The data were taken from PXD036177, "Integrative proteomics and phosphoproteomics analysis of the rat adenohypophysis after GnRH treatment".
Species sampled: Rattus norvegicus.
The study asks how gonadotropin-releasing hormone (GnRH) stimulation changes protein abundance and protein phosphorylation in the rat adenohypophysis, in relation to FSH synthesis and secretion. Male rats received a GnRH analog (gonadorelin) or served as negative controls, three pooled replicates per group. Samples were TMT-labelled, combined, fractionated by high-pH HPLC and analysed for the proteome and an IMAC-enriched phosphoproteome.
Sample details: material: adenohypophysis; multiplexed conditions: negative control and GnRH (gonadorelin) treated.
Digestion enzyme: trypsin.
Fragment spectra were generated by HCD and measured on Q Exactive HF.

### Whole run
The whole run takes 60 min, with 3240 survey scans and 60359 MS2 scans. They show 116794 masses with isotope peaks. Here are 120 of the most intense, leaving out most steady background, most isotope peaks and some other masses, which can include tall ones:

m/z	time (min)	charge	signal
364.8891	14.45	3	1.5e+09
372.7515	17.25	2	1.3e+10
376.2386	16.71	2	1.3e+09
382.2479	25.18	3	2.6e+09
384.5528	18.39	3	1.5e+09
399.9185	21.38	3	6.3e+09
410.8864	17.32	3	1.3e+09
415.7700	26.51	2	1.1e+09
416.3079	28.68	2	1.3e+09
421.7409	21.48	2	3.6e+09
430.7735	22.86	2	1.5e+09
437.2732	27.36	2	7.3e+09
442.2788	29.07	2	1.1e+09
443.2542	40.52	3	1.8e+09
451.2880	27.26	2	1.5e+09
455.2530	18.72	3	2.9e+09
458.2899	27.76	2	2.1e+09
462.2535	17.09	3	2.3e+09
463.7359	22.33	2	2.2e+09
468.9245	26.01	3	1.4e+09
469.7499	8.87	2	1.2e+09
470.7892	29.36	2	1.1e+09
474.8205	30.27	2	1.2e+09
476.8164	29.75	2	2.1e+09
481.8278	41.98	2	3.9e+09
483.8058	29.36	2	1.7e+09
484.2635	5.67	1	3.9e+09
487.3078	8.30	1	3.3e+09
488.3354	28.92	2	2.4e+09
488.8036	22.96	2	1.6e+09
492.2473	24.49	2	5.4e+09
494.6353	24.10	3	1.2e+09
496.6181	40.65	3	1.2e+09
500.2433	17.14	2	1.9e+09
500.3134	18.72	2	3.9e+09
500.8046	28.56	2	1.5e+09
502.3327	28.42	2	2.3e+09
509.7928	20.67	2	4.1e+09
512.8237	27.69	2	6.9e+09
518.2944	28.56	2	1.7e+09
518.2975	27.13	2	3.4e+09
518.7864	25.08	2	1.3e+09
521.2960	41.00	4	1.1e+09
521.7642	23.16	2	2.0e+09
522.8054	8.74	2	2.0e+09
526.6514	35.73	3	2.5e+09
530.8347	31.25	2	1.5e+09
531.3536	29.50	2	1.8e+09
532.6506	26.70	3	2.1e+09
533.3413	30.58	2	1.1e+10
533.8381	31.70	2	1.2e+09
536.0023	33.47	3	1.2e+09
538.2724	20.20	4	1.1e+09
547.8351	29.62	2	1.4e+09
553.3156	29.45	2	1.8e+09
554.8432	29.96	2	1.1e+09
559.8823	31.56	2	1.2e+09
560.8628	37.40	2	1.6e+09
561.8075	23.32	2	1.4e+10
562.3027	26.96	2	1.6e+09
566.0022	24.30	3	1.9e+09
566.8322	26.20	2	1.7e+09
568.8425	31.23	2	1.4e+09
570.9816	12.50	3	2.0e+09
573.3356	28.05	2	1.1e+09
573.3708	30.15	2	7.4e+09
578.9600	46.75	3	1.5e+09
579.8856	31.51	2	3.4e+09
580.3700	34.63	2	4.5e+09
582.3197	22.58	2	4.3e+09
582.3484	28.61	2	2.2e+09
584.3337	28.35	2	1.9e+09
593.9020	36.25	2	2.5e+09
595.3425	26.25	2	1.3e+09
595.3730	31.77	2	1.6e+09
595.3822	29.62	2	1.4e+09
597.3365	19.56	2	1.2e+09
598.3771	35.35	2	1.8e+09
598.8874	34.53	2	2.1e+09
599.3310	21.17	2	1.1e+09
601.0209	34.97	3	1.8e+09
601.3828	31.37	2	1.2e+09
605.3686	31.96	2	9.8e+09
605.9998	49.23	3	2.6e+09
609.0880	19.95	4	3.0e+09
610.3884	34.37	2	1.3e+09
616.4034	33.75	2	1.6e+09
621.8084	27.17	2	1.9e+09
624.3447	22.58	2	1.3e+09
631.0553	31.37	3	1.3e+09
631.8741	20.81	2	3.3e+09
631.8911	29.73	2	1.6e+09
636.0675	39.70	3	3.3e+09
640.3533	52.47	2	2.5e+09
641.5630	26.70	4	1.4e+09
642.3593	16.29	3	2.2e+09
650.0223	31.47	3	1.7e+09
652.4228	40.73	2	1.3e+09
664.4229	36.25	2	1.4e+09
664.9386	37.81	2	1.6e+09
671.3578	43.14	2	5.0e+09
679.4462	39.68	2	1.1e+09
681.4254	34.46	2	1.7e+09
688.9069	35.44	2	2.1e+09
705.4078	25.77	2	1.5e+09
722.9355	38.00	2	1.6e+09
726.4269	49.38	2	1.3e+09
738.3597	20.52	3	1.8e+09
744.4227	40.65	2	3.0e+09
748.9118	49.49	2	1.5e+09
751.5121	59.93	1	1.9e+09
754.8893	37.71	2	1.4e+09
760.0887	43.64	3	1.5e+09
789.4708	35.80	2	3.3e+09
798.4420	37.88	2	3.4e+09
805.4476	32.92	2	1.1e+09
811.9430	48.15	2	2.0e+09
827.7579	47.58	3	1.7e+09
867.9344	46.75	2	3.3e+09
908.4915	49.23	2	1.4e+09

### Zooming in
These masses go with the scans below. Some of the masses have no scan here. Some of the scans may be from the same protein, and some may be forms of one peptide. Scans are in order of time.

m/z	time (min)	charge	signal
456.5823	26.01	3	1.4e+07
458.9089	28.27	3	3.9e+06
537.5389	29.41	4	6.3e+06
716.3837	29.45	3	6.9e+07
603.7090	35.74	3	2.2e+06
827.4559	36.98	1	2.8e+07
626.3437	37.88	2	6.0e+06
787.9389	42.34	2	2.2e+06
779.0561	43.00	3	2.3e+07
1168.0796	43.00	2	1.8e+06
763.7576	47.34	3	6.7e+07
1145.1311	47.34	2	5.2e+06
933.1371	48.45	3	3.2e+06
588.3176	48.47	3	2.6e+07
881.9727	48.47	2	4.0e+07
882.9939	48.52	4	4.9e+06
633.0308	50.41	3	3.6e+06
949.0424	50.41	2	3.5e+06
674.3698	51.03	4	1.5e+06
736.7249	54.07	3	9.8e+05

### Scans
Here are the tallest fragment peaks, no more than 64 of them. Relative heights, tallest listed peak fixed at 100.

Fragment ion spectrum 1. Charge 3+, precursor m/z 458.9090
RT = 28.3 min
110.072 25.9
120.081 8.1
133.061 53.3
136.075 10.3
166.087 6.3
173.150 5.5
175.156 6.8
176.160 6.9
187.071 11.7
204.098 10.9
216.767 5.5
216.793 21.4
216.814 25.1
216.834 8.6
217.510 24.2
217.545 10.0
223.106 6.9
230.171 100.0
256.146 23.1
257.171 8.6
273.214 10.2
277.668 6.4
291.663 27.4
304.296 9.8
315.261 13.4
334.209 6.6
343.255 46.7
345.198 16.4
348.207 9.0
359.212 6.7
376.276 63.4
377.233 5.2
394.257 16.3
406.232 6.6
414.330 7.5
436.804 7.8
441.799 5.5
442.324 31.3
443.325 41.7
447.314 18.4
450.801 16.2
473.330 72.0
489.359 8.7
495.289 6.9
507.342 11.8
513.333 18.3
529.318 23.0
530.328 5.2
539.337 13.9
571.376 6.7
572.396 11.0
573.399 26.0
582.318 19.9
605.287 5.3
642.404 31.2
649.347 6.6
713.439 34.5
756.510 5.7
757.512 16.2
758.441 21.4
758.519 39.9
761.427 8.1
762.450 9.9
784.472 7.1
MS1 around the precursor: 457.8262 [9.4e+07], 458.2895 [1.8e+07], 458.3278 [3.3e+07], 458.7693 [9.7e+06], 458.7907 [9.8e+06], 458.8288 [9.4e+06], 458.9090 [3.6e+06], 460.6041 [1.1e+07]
Best hit: unknown

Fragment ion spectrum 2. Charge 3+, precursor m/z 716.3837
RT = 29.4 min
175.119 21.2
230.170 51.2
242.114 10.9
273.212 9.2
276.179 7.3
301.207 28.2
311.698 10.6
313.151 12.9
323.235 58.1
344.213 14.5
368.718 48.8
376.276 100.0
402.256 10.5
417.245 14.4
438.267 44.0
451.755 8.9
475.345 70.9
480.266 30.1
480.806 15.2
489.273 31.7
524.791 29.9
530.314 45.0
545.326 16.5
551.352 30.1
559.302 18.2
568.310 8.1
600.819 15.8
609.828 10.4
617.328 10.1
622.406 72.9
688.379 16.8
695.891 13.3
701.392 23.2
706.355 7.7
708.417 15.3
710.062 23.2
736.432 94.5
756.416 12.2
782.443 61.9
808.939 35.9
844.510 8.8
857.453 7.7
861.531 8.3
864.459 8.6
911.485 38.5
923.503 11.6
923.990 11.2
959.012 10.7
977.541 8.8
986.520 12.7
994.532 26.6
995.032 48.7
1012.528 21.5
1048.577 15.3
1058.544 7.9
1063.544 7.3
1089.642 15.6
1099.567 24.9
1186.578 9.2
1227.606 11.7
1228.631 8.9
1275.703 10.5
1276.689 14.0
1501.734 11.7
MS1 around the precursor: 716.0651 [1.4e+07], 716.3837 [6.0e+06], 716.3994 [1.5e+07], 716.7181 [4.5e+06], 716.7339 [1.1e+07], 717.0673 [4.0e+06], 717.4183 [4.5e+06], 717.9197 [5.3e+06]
Best hit: [TMT6plex]-AHIANPSGASTEC[Carbamidomethyl]FVK[TMT6plex] [0.99]
Protein: Filamin B (Flnb, A0A0G2JXT8)
Peak assignments: 230.170 tag ion | 242.114 internal PSG | 273.212 a1 | 276.179 b3++ | 301.207 b1 | 311.698 b4++ | 313.151 internal PSGA | 368.718 b5++ | 376.276 y1 | 417.245 b6++ | 438.267 b2 | 451.755 b7-H2O++ | 475.345 y2 | 480.266 b8-H2O++ | 489.273 b8++ | 524.791 b9++ | 551.352 b3 | 559.302 b10-H2O++ | 568.310 b10++ | 609.828 b11-H2O++ | 622.406 y3 | 706.355 y11++ | 736.432 b5 | 782.443 y4 | 911.485 y5 | 977.541 b8 | 994.532 y6-H2O | 1012.528 y6 | 1048.577 b9 | 1099.567 y7
Probably co-isolated: [TMT6plex]-ATQPETAEEVTDLK[TMT6plex]R, charge 3, m/z 716.06; its peaks: 175.119 y1 | 402.256 b2 | 530.314 b3 | 857.453 b6 | 861.531 y5 | 1089.642 y7 | 1186.578 b9

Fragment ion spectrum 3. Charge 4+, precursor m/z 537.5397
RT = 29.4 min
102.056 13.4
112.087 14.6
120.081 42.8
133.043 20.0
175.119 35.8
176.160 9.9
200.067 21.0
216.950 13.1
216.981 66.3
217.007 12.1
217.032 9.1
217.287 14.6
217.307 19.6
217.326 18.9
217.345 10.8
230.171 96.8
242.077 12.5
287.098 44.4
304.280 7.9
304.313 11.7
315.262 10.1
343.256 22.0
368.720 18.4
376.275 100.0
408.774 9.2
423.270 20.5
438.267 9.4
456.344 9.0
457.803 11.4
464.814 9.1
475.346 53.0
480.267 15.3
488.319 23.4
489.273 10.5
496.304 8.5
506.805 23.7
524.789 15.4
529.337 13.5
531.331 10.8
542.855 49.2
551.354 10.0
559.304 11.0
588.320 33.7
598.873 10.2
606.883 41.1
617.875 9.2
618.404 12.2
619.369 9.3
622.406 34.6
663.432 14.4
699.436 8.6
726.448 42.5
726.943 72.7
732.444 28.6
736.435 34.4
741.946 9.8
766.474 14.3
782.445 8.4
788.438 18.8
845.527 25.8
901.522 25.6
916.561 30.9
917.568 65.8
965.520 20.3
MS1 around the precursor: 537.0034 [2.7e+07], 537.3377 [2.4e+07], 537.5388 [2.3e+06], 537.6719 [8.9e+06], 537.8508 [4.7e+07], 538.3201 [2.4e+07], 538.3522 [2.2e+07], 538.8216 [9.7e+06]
The same neutral mass as scan 2, in a different charge state and at about the same time. The peaks in common include that scan's b5, b5++, b8++, b9++, y1, y2, y3 and y4.
Best hit: [TMT6plex]-AHIANPSGASTEC[Carbamidomethyl]FVK[TMT6plex] [0.99]
Protein: Filamin B (Flnb, A0A0G2JXT8)
Peak assignments: 102.056 imm E | 120.081 imm F | 133.043 imm C(cam) | 230.171 tag ion | 368.720 b5++ | 376.275 y1 | 438.267 b2 | 475.346 y2 | 480.267 b8-H2O++ | 489.273 b8++ | 524.789 b9++ | 551.354 b3 | 559.304 b10-H2O++ | 622.406 y3 | 736.435 b5 | 782.445 y4

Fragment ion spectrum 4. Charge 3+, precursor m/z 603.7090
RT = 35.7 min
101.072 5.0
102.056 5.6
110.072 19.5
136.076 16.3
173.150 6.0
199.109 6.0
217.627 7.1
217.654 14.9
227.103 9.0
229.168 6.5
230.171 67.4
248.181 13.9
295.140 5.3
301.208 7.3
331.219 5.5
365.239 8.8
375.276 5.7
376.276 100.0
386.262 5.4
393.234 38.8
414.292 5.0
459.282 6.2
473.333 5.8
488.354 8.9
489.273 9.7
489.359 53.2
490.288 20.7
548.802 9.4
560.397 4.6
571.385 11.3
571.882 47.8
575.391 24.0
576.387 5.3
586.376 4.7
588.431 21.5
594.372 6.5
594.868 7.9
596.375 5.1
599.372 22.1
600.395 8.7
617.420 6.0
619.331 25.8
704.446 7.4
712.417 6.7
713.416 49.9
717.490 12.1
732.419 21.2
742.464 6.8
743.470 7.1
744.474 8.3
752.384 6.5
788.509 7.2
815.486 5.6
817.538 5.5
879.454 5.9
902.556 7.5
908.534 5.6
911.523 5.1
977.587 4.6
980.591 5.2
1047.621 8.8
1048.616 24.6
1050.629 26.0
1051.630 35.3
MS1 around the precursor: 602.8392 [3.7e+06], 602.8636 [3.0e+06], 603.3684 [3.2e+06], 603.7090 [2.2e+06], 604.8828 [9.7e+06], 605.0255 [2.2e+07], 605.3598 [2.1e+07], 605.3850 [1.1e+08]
Best hit: [TMT6plex]-EK[TMT6plex]GDYVLAVK[TMT6plex] [0.60]
Protein: Filamin B (Flnb, A0A0G2JXT8), if the peptide is right
Peak assignments: 102.056 imm E | 136.076 imm Y | 230.171 tag ion | 331.219 a1 | 376.276 y1

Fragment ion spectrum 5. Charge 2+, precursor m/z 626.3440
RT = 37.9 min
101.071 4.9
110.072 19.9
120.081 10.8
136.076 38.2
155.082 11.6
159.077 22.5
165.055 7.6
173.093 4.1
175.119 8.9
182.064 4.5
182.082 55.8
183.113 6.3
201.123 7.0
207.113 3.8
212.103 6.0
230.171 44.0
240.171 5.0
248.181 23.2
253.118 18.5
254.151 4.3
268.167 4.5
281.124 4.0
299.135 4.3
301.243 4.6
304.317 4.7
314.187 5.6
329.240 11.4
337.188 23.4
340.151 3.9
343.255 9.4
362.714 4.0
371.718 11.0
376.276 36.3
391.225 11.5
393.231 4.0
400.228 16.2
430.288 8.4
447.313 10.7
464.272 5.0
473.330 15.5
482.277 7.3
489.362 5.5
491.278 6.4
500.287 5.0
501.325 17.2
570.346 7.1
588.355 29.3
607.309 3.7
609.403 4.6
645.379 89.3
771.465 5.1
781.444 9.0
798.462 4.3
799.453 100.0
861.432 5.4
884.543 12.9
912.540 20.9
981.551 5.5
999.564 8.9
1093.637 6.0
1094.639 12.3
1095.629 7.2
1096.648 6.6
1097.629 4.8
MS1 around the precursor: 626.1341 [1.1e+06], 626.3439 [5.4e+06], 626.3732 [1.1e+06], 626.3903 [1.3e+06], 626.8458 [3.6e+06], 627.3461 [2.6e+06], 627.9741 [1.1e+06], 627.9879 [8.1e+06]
Best hit: [TMT6plex]-VTASGPGLSAY [0.99]
Protein: Filamin B (Flnb, A0A0G2JXT8)
Peak assignments: 136.076 imm Y | 155.082 internal GP | 159.077 internal AS | 173.093 internal TA | 182.082 y1 | 183.113 internal LS-H2O | 201.123 internal LS | 212.103 internal GPG | 230.171 tag ion | 253.118 y2 | 268.167 internal PGL | 299.135 internal SGPG | 301.243 a1 | 329.240 b1 | 340.151 y3 | 430.288 b2 | 473.330 a3 | 501.325 b3 | 570.346 b4-H2O | 588.355 b4 | 607.309 y6 | 645.379 b5 | 781.444 b7-H2O | 799.453 b7 | 884.543 a8 | 912.540 b8 | 981.551 b9-H2O | 999.564 b9

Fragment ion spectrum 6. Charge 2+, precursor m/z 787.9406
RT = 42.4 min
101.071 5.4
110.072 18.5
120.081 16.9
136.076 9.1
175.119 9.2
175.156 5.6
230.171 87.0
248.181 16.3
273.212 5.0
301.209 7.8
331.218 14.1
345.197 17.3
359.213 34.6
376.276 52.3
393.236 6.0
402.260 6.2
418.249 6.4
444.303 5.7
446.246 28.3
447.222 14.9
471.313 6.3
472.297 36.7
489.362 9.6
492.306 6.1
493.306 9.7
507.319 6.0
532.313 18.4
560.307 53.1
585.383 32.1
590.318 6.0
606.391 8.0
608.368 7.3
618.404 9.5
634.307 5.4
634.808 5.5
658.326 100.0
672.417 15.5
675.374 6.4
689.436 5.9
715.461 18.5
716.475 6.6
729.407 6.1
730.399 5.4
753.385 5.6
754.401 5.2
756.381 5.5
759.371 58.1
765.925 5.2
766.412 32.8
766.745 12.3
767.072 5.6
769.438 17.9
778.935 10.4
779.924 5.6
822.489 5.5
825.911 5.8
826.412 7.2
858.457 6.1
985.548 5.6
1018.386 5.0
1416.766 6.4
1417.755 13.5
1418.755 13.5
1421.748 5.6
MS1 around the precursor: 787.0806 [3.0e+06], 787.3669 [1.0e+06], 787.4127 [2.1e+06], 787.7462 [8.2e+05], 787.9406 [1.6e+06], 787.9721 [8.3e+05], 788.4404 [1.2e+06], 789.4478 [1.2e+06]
Best hit: [TMT6plex]-TAGMYTLTMK[TMT6plex] [0.90]
Protein: Filamin B (Flnb, A0A0G2JXT8)
Peak assignments: 136.076 imm Y | 230.171 tag ion | 331.218 b1 | 376.276 y1 | 402.260 b2 | 507.319 y2 | 590.318 b4 | 608.368 y3 | 753.385 b5 | 778.935 parent-H2O++ | 822.489 y5 | 985.548 y6

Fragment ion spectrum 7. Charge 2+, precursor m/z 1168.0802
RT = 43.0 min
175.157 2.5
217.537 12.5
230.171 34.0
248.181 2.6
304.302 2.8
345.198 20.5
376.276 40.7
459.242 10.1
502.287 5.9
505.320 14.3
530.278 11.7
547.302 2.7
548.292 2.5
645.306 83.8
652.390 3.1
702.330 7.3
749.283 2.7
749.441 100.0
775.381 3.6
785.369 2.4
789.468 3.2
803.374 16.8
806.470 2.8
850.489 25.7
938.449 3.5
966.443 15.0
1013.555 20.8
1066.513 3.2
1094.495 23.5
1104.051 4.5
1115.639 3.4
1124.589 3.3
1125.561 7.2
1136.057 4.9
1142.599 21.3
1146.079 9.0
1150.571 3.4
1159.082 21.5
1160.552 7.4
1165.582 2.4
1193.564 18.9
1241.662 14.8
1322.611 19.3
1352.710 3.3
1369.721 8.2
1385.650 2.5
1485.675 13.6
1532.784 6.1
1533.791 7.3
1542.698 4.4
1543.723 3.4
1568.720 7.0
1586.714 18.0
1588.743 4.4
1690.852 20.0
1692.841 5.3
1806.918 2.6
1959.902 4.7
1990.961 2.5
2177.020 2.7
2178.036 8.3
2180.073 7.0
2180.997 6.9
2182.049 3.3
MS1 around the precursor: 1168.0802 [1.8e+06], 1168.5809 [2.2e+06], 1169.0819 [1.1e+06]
Best hit: [TMT6plex]-DNADGTYQVEYTPFEK[TMT6plex] [0.99]
Protein: Filamin B (Flnb, A0A0G2JXT8)
Peak assignments: 230.171 tag ion | 345.198 b1 | 376.276 y1 | 459.242 b2 | 502.287 a3 | 505.320 y2 | 530.278 b3 | 645.306 b4 | 652.390 y3 | 702.330 b5 | 749.441 y4 | 775.381 a6 | 785.369 b6-H2O | 803.374 b6 | 850.489 y5 | 938.449 a7 | 966.443 b7 | 1013.555 y6 | 1094.495 b8 | 1124.589 y7-H2O | 1125.561 y7-NH3 | 1142.599 y7 | 1159.082 parent-H2O++ | 1193.564 b9 | 1241.662 y8 | 1322.611 b10 | 1352.710 y9-NH3 | 1369.721 y9 | 1485.675 b11 | 1532.784 y10 | 1533.791 y10 isotope | 1568.720 b12-H2O | 1586.714 b12 | 1690.852 y12 | 1959.902 b15 | 1990.961 y15

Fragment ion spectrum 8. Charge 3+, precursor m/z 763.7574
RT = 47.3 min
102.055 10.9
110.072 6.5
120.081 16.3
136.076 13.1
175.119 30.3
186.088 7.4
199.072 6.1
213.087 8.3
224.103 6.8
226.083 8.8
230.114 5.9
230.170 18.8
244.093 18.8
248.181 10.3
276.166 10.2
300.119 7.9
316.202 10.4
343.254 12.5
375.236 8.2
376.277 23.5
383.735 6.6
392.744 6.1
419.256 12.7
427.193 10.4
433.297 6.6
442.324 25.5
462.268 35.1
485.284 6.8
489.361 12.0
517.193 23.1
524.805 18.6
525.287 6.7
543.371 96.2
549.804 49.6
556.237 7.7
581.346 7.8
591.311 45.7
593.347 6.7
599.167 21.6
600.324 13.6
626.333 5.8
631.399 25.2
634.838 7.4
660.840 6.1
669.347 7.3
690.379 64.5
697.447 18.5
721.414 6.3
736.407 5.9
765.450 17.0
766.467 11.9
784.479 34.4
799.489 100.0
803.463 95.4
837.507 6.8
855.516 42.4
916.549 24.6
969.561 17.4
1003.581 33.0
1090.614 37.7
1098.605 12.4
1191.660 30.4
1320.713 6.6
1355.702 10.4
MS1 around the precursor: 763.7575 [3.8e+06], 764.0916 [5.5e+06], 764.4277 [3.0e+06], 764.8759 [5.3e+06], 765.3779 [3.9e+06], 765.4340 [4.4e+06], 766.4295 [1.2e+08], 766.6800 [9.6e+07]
Best hit: [TMT6plex]-LVTPGSANETSSILVESVTR [0.99]
Protein: Filamin B (Flnb, A0A0G2JXT8)
Peak assignments: 102.055 imm E | 175.119 y1 | 186.088 internal AN | 226.083 internal NE-H2O | 230.170 tag ion | 244.093 internal NE | 276.166 y2 | 343.254 b1 | 375.236 y3 | 427.193 internal PGSAN | 442.324 b2 | 462.268 y4 | 543.371 b3 | 556.237 internal PGSANE | 591.311 y5 | 690.379 y6 | 697.447 b5 | 766.467 b6-H2O | 784.479 b6 | 803.463 y7 | 837.507 b7-H2O | 855.516 b7 | 916.549 y8 | 969.561 b8 | 1003.581 y9 | 1090.614 y10 | 1098.605 b9 | 1191.660 y11 | 1320.713 y12 | 1355.702 b12-H2O

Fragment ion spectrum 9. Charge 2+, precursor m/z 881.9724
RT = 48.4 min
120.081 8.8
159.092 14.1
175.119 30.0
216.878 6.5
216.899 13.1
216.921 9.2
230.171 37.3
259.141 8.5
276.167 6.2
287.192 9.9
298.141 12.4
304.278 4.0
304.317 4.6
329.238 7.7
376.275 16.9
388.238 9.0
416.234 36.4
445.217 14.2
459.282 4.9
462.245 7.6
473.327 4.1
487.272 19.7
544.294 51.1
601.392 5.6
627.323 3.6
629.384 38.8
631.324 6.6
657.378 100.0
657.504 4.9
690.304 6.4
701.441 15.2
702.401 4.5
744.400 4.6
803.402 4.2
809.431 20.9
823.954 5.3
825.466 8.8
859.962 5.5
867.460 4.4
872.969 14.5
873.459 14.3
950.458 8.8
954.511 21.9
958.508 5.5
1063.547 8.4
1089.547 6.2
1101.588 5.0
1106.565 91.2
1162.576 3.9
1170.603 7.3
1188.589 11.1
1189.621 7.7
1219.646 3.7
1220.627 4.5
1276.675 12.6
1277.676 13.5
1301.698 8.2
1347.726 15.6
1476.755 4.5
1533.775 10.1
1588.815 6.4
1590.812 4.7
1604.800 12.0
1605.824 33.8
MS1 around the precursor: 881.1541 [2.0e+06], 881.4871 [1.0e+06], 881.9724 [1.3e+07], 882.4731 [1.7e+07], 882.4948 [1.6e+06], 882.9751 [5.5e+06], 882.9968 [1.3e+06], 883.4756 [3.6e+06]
Best hit: [TMT6plex]-GEAGIPAEFSIWTR [0.99]
Protein: Filamin B (Flnb, A0A0G2JXT8)
Peak assignments: 120.081 imm F | 159.092 imm W | 175.119 y1 | 230.171 tag ion | 259.141 y2-NH3 | 276.167 y2 | 287.192 b1 | 298.141 internal PAE | 388.238 a2 | 416.234 b2 | 445.217 y3-NH3 | 459.282 a3 | 462.245 y3 | 487.272 b3 | 544.294 b4 | 629.384 a5 | 657.378 b5 | 809.431 y6 | 825.466 b7 | 872.969 parent-H2O++ | 873.459 parent-NH3++ | 954.511 b8 | 1089.547 y9-NH3 | 1101.588 b9 | 1106.565 y9 | 1170.603 b10-H2O | 1219.646 y10 | 1276.675 y11 | 1277.676 y11 isotope | 1301.698 b11 | 1476.755 y13 | 1588.815 b13

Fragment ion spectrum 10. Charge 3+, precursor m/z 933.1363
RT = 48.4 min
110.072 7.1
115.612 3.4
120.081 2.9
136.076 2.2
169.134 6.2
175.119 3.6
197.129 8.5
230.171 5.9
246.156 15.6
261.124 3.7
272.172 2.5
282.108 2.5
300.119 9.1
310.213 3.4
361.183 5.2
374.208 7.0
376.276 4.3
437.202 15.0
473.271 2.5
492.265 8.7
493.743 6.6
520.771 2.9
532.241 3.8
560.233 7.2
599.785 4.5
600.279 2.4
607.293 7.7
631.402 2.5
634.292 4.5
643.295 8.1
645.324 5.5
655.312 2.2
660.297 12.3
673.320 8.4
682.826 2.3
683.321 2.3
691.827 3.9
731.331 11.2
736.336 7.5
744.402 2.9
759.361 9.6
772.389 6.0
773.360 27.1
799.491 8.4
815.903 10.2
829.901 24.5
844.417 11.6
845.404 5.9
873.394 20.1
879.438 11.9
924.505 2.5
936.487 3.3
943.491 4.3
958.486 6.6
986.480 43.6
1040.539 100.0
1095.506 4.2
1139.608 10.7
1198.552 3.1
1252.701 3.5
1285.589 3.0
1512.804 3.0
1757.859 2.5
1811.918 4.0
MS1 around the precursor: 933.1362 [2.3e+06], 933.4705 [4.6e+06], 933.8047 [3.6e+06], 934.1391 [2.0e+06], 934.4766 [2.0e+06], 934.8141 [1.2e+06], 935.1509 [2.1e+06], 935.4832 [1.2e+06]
Best hit: [TMT6plex]-FN[Deamidated]DEHIPDSPYLVPVIAPSDDAR [0.98]
Protein: Filamin B (Flnb, A0A0G2JXT8)
Peak assignments: 110.072 imm H | 120.081 imm F | 136.076 imm Y | 169.134 internal VP-CO | 175.119 y1 | 197.129 internal VP | 230.171 tag ion | 246.156 y2 | 261.124 internal PY | 282.108 internal PDS-H2O | 300.119 internal PDS | 310.213 internal LVP | 361.183 y3 | 374.208 internal PYL | 437.202 b5++ | 492.265 b2 | 493.743 b6++ | 520.771 y10++ | 560.233 internal PDSPY | 599.785 b8++ | 607.293 b3 | 634.292 b9-H2O++ | 643.295 b9++ | 660.297 y6 | 673.320 internal PDSPYL | 682.826 b10-H2O++ | 691.827 b10++ | 731.331 y7 | 736.336 b4 | 773.360 b11++ | 829.901 b12++ | 844.417 y8 | 845.404 a5 | 873.394 b5 | 879.438 b13++ | 943.491 y9 | 958.486 a6 | 986.480 b6 | 1040.539 y10 | 1139.608 y11 | 1198.552 b8 | 1252.701 y12 | 1285.589 b9 | 1512.804 y14 | 1757.859 b13 | 1811.918 y17

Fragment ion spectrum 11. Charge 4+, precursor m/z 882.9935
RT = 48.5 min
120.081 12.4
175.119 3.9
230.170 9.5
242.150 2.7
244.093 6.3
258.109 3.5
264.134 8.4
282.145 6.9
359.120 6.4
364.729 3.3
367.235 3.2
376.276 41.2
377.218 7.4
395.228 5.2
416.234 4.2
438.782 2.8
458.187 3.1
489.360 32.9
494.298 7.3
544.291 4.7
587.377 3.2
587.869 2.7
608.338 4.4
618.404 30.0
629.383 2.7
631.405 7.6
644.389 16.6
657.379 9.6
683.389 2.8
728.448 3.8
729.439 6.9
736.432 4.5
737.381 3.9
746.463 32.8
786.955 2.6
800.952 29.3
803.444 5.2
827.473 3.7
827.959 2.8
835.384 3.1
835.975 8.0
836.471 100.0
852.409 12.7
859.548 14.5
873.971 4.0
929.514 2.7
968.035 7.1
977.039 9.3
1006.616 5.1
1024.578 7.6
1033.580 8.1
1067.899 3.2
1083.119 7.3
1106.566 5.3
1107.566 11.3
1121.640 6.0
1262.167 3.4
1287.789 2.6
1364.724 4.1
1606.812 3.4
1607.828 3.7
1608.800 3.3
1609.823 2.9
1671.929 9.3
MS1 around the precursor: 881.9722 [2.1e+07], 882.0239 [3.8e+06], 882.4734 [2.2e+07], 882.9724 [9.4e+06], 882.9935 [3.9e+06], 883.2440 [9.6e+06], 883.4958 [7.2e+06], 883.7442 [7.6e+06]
Best hit: [TMT6plex]-TTSK[TMT6plex]PSINPSEAPPSIVNEDFLQELK[TMT6plex] [0.99]
Protein: Alkyldihydroxyacetonephosphate synthase, peroxisomal (Agps, Q9EQR2)
Peak assignments: 120.081 imm F | 230.170 tag ion | 242.150 internal LQ | 244.093 internal NE | 258.109 internal QE | 264.134 internal PPS-H2O | 282.145 internal PPS | 359.120 internal NED | 364.729 y4-H2O++ | 376.276 y1 | 395.228 internal PPSI | 438.782 b4++ | 458.187 internal VNED | 489.360 y2 | 494.298 internal PPSIV | 608.338 internal PPSIVN | 618.404 y3 | 629.383 internal SK[TMT6plex]PS | 644.389 b8++ | 728.448 y4-H2O | 729.439 y4-NH3 | 736.432 b10++ | 746.463 y4 | 800.952 b11++ | 827.473 b12-H2O++ | 827.959 b12-NH3++ | 836.471 b12++ | 859.548 y5 | 929.514 y14++ | 968.035 b15-H2O++ | 977.039 b15++ | 1006.616 y6 | 1024.578 b16-H2O++ | 1033.580 b16++ | 1083.119 b17++ | 1121.640 y7 | 1262.167 b20++ | 1364.724 y9 | 1671.929 b12

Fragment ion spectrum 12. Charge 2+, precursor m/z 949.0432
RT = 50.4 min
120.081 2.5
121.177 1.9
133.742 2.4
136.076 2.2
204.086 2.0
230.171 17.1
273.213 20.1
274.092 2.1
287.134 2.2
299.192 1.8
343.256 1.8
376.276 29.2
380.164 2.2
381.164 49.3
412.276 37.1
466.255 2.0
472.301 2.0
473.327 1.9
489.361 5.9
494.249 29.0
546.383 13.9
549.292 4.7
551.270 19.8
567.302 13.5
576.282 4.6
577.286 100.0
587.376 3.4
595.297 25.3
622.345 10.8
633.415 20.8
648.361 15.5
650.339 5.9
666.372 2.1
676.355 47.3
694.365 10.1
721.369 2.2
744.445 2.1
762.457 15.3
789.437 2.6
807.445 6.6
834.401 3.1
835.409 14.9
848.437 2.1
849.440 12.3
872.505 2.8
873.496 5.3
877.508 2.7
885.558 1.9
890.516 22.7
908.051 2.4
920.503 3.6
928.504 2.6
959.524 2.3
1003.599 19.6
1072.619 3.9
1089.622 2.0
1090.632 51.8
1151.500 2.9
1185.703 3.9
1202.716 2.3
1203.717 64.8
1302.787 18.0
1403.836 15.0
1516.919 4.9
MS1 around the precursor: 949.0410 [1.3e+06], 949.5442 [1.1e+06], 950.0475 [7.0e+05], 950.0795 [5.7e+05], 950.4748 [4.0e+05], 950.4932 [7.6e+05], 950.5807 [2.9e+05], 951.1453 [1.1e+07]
Best hit: [TMT6plex]-C[Trioxidation]LTVLSLQESGLK[TMT6plex] [0.90]
Protein: Filamin B (Flnb, A0A0G2JXT8)
Peak assignments: 230.171 tag ion | 376.276 y1 | 381.164 b1 | 466.255 a2 | 489.361 y2 | 494.249 b2 | 546.383 y3 | 567.302 a3 | 577.286 b3-H2O | 595.297 b3 | 633.415 y4 | 666.372 a4 | 676.355 b4-H2O | 694.365 b4 | 744.445 y5-H2O | 762.457 y5 | 789.437 b5-H2O | 807.445 b5 | 872.505 y6-H2O | 873.496 y6-NH3 | 890.516 y6 | 1003.599 y7 | 1072.619 y8-H2O | 1090.632 y8 | 1185.703 y9-H2O | 1203.717 y9 | 1302.787 y10 | 1403.836 y11 | 1516.919 y12

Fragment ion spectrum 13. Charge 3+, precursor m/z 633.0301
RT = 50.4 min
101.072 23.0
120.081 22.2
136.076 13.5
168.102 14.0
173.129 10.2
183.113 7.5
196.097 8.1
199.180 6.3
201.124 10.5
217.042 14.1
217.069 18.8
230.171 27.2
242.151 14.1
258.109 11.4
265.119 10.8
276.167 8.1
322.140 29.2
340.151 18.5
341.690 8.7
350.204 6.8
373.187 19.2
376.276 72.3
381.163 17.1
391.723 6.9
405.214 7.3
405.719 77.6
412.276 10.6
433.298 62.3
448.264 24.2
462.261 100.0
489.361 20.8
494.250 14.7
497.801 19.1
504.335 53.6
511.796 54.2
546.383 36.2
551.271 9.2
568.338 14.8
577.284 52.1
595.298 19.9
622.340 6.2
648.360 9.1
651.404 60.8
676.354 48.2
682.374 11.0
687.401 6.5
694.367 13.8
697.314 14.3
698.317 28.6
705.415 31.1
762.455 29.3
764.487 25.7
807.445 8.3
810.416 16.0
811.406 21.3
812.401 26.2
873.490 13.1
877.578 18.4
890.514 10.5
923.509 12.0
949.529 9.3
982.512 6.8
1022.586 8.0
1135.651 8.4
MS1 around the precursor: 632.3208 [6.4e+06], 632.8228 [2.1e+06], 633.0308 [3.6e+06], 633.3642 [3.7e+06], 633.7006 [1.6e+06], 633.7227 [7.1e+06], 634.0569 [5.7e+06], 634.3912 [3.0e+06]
Same neutral mass as scan 12, at another charge and at about the same time. Recurring here: that scan's b3, b4, b5, y1, y2, y3, y5 and y6.
Best hit: [TMT6plex]-C[Trioxidation]LTVLSLQESGLK[TMT6plex] [0.90]
Protein: Filamin B (Flnb, A0A0G2JXT8)
Peak assignments: 101.072 imm Q | 230.171 tag ion | 376.276 y1 | 381.163 b1 | 489.361 y2 | 494.250 b2 | 546.383 y3 | 577.284 b3-H2O | 595.298 b3 | 676.354 b4-H2O | 694.367 b4 | 762.455 y5 | 807.445 b5 | 873.490 y6-NH3 | 890.514 y6

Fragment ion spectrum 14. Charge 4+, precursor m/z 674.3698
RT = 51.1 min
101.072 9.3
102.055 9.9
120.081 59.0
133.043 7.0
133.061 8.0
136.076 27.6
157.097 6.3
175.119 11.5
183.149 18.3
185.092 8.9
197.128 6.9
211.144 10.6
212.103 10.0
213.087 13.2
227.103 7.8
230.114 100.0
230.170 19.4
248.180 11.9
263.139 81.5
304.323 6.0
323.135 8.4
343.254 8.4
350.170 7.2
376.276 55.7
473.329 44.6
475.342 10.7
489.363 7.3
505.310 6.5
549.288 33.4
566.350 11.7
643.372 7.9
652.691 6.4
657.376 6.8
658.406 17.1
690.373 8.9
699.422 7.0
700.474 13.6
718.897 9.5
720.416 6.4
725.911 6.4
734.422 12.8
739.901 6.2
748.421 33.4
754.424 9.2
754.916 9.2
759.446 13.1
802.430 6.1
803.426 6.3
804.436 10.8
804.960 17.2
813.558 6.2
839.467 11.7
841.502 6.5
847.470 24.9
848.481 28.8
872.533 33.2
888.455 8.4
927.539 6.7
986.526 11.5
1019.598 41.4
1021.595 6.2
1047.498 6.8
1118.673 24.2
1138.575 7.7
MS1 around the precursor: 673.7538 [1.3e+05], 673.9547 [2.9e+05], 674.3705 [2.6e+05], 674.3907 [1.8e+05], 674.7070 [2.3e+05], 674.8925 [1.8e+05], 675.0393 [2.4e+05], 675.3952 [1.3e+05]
Best hit: [TMT6plex]-GFDPNQISVATLLFEGDREK[TMT6plex] [0.90]
Protein: Alkyldihydroxyacetonephosphate synthase, peroxisomal (Agps, Q9EQR2)
Peak assignments: 101.072 imm Q | 102.055 imm E | 120.081 imm F | 230.170 tag ion | 376.276 y1 | 505.310 y2 | 549.288 b3 | 718.897 y10++ | 754.424 y11++ | 803.426 y19+++ | 847.470 y13++ | 888.455 b6

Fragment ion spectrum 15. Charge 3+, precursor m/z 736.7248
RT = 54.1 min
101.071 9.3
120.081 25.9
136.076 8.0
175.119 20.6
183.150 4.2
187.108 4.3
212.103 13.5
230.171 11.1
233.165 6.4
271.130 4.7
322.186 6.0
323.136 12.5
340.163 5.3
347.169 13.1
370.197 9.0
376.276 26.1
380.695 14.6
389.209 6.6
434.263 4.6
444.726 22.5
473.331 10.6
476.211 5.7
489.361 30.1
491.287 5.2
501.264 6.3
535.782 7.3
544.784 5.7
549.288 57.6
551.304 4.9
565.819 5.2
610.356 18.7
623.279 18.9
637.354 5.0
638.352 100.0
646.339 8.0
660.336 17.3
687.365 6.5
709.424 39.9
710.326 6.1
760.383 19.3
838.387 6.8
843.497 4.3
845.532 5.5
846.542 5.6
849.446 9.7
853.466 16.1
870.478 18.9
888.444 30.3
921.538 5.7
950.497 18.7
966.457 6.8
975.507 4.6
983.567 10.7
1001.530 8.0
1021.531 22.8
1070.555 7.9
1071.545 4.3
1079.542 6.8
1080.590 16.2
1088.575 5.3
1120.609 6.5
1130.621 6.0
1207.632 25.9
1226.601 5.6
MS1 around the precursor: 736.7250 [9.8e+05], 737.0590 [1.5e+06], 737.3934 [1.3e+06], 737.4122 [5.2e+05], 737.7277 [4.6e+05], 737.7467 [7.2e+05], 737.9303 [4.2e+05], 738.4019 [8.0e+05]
Best hit: [TMT6plex]-GFDPNQISVATLLFEGDR [0.99]
Protein: Alkyldihydroxyacetonephosphate synthase, peroxisomal (Agps, Q9EQR2)
Peak assignments: 101.071 imm Q | 120.081 imm F | 175.119 y1 | 230.171 tag ion | 340.163 internal PNQ | 347.169 y3 | 434.263 b2 | 476.211 y4 | 549.288 b3 | 623.279 y5 | 646.339 b4 | 760.383 b5 | 849.446 y7 | 888.444 b6 | 950.497 y8 | 1001.530 b7 | 1021.531 y9 | 1070.555 b8-H2O | 1071.545 b8-NH3 | 1088.575 b8 | 1120.609 y10 | 1207.632 y11

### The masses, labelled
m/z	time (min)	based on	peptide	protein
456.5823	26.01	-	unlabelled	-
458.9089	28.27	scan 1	unlabelled	-
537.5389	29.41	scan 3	[TMT6plex]-AHIANPSGASTEC[Carbamidomethyl]FVK[TMT6plex]	Flnb
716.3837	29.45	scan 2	[TMT6plex]-AHIANPSGASTEC[Carbamidomethyl]FVK[TMT6plex]	Flnb
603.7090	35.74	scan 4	[TMT6plex]-EK[TMT6plex]GDYVLAVK[TMT6plex] (uncertain)	Flnb, if the peptide is right
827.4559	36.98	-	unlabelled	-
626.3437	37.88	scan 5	[TMT6plex]-VTASGPGLSAY	Flnb
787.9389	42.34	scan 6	[TMT6plex]-TAGMYTLTMK[TMT6plex]	Flnb
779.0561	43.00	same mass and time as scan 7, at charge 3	[TMT6plex]-DNADGTYQVEYTPFEK[TMT6plex]	Flnb
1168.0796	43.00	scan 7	[TMT6plex]-DNADGTYQVEYTPFEK[TMT6plex]	Flnb
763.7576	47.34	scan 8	[TMT6plex]-LVTPGSANETSSILVESVTR	Flnb
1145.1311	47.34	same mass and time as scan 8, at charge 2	[TMT6plex]-LVTPGSANETSSILVESVTR	Flnb
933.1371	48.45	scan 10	[TMT6plex]-FN[Deamidated]DEHIPDSPYLVPVIAPSDDAR	Flnb
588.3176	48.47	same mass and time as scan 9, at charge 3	[TMT6plex]-GEAGIPAEFSIWTR	Flnb
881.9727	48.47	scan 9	[TMT6plex]-GEAGIPAEFSIWTR	Flnb
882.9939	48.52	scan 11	[TMT6plex]-TTSK[TMT6plex]PSINPSEAPPSIVNEDFLQELK[TMT6plex]	Agps
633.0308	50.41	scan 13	[TMT6plex]-C[Trioxidation]LTVLSLQESGLK[TMT6plex]	Flnb
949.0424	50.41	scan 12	[TMT6plex]-C[Trioxidation]LTVLSLQESGLK[TMT6plex]	Flnb
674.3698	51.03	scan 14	[TMT6plex]-GFDPNQISVATLLFEGDREK[TMT6plex]	Agps
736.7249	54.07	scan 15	[TMT6plex]-GFDPNQISVATLLFEGDR	Agps

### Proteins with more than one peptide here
- Scans 2, 3, 5, 6, 7, 8, 9, 10, 12 and 13: 8 peptides of Filamin B (Flnb, A0A0G2JXT8). These scans cover residues 1198-1207, 1268-1299, 1520-1530, 2206-2219, 2266-2301 and 2476-2495 of its 2602 residues. Scan 4 may belong here too.
- Scans 11, 14 and 15: 3 peptides of Alkyldihydroxyacetonephosphate synthase, peroxisomal (Agps, Q9EQR2). These scans cover residues 130-155 and 443-462 of its 644 residues.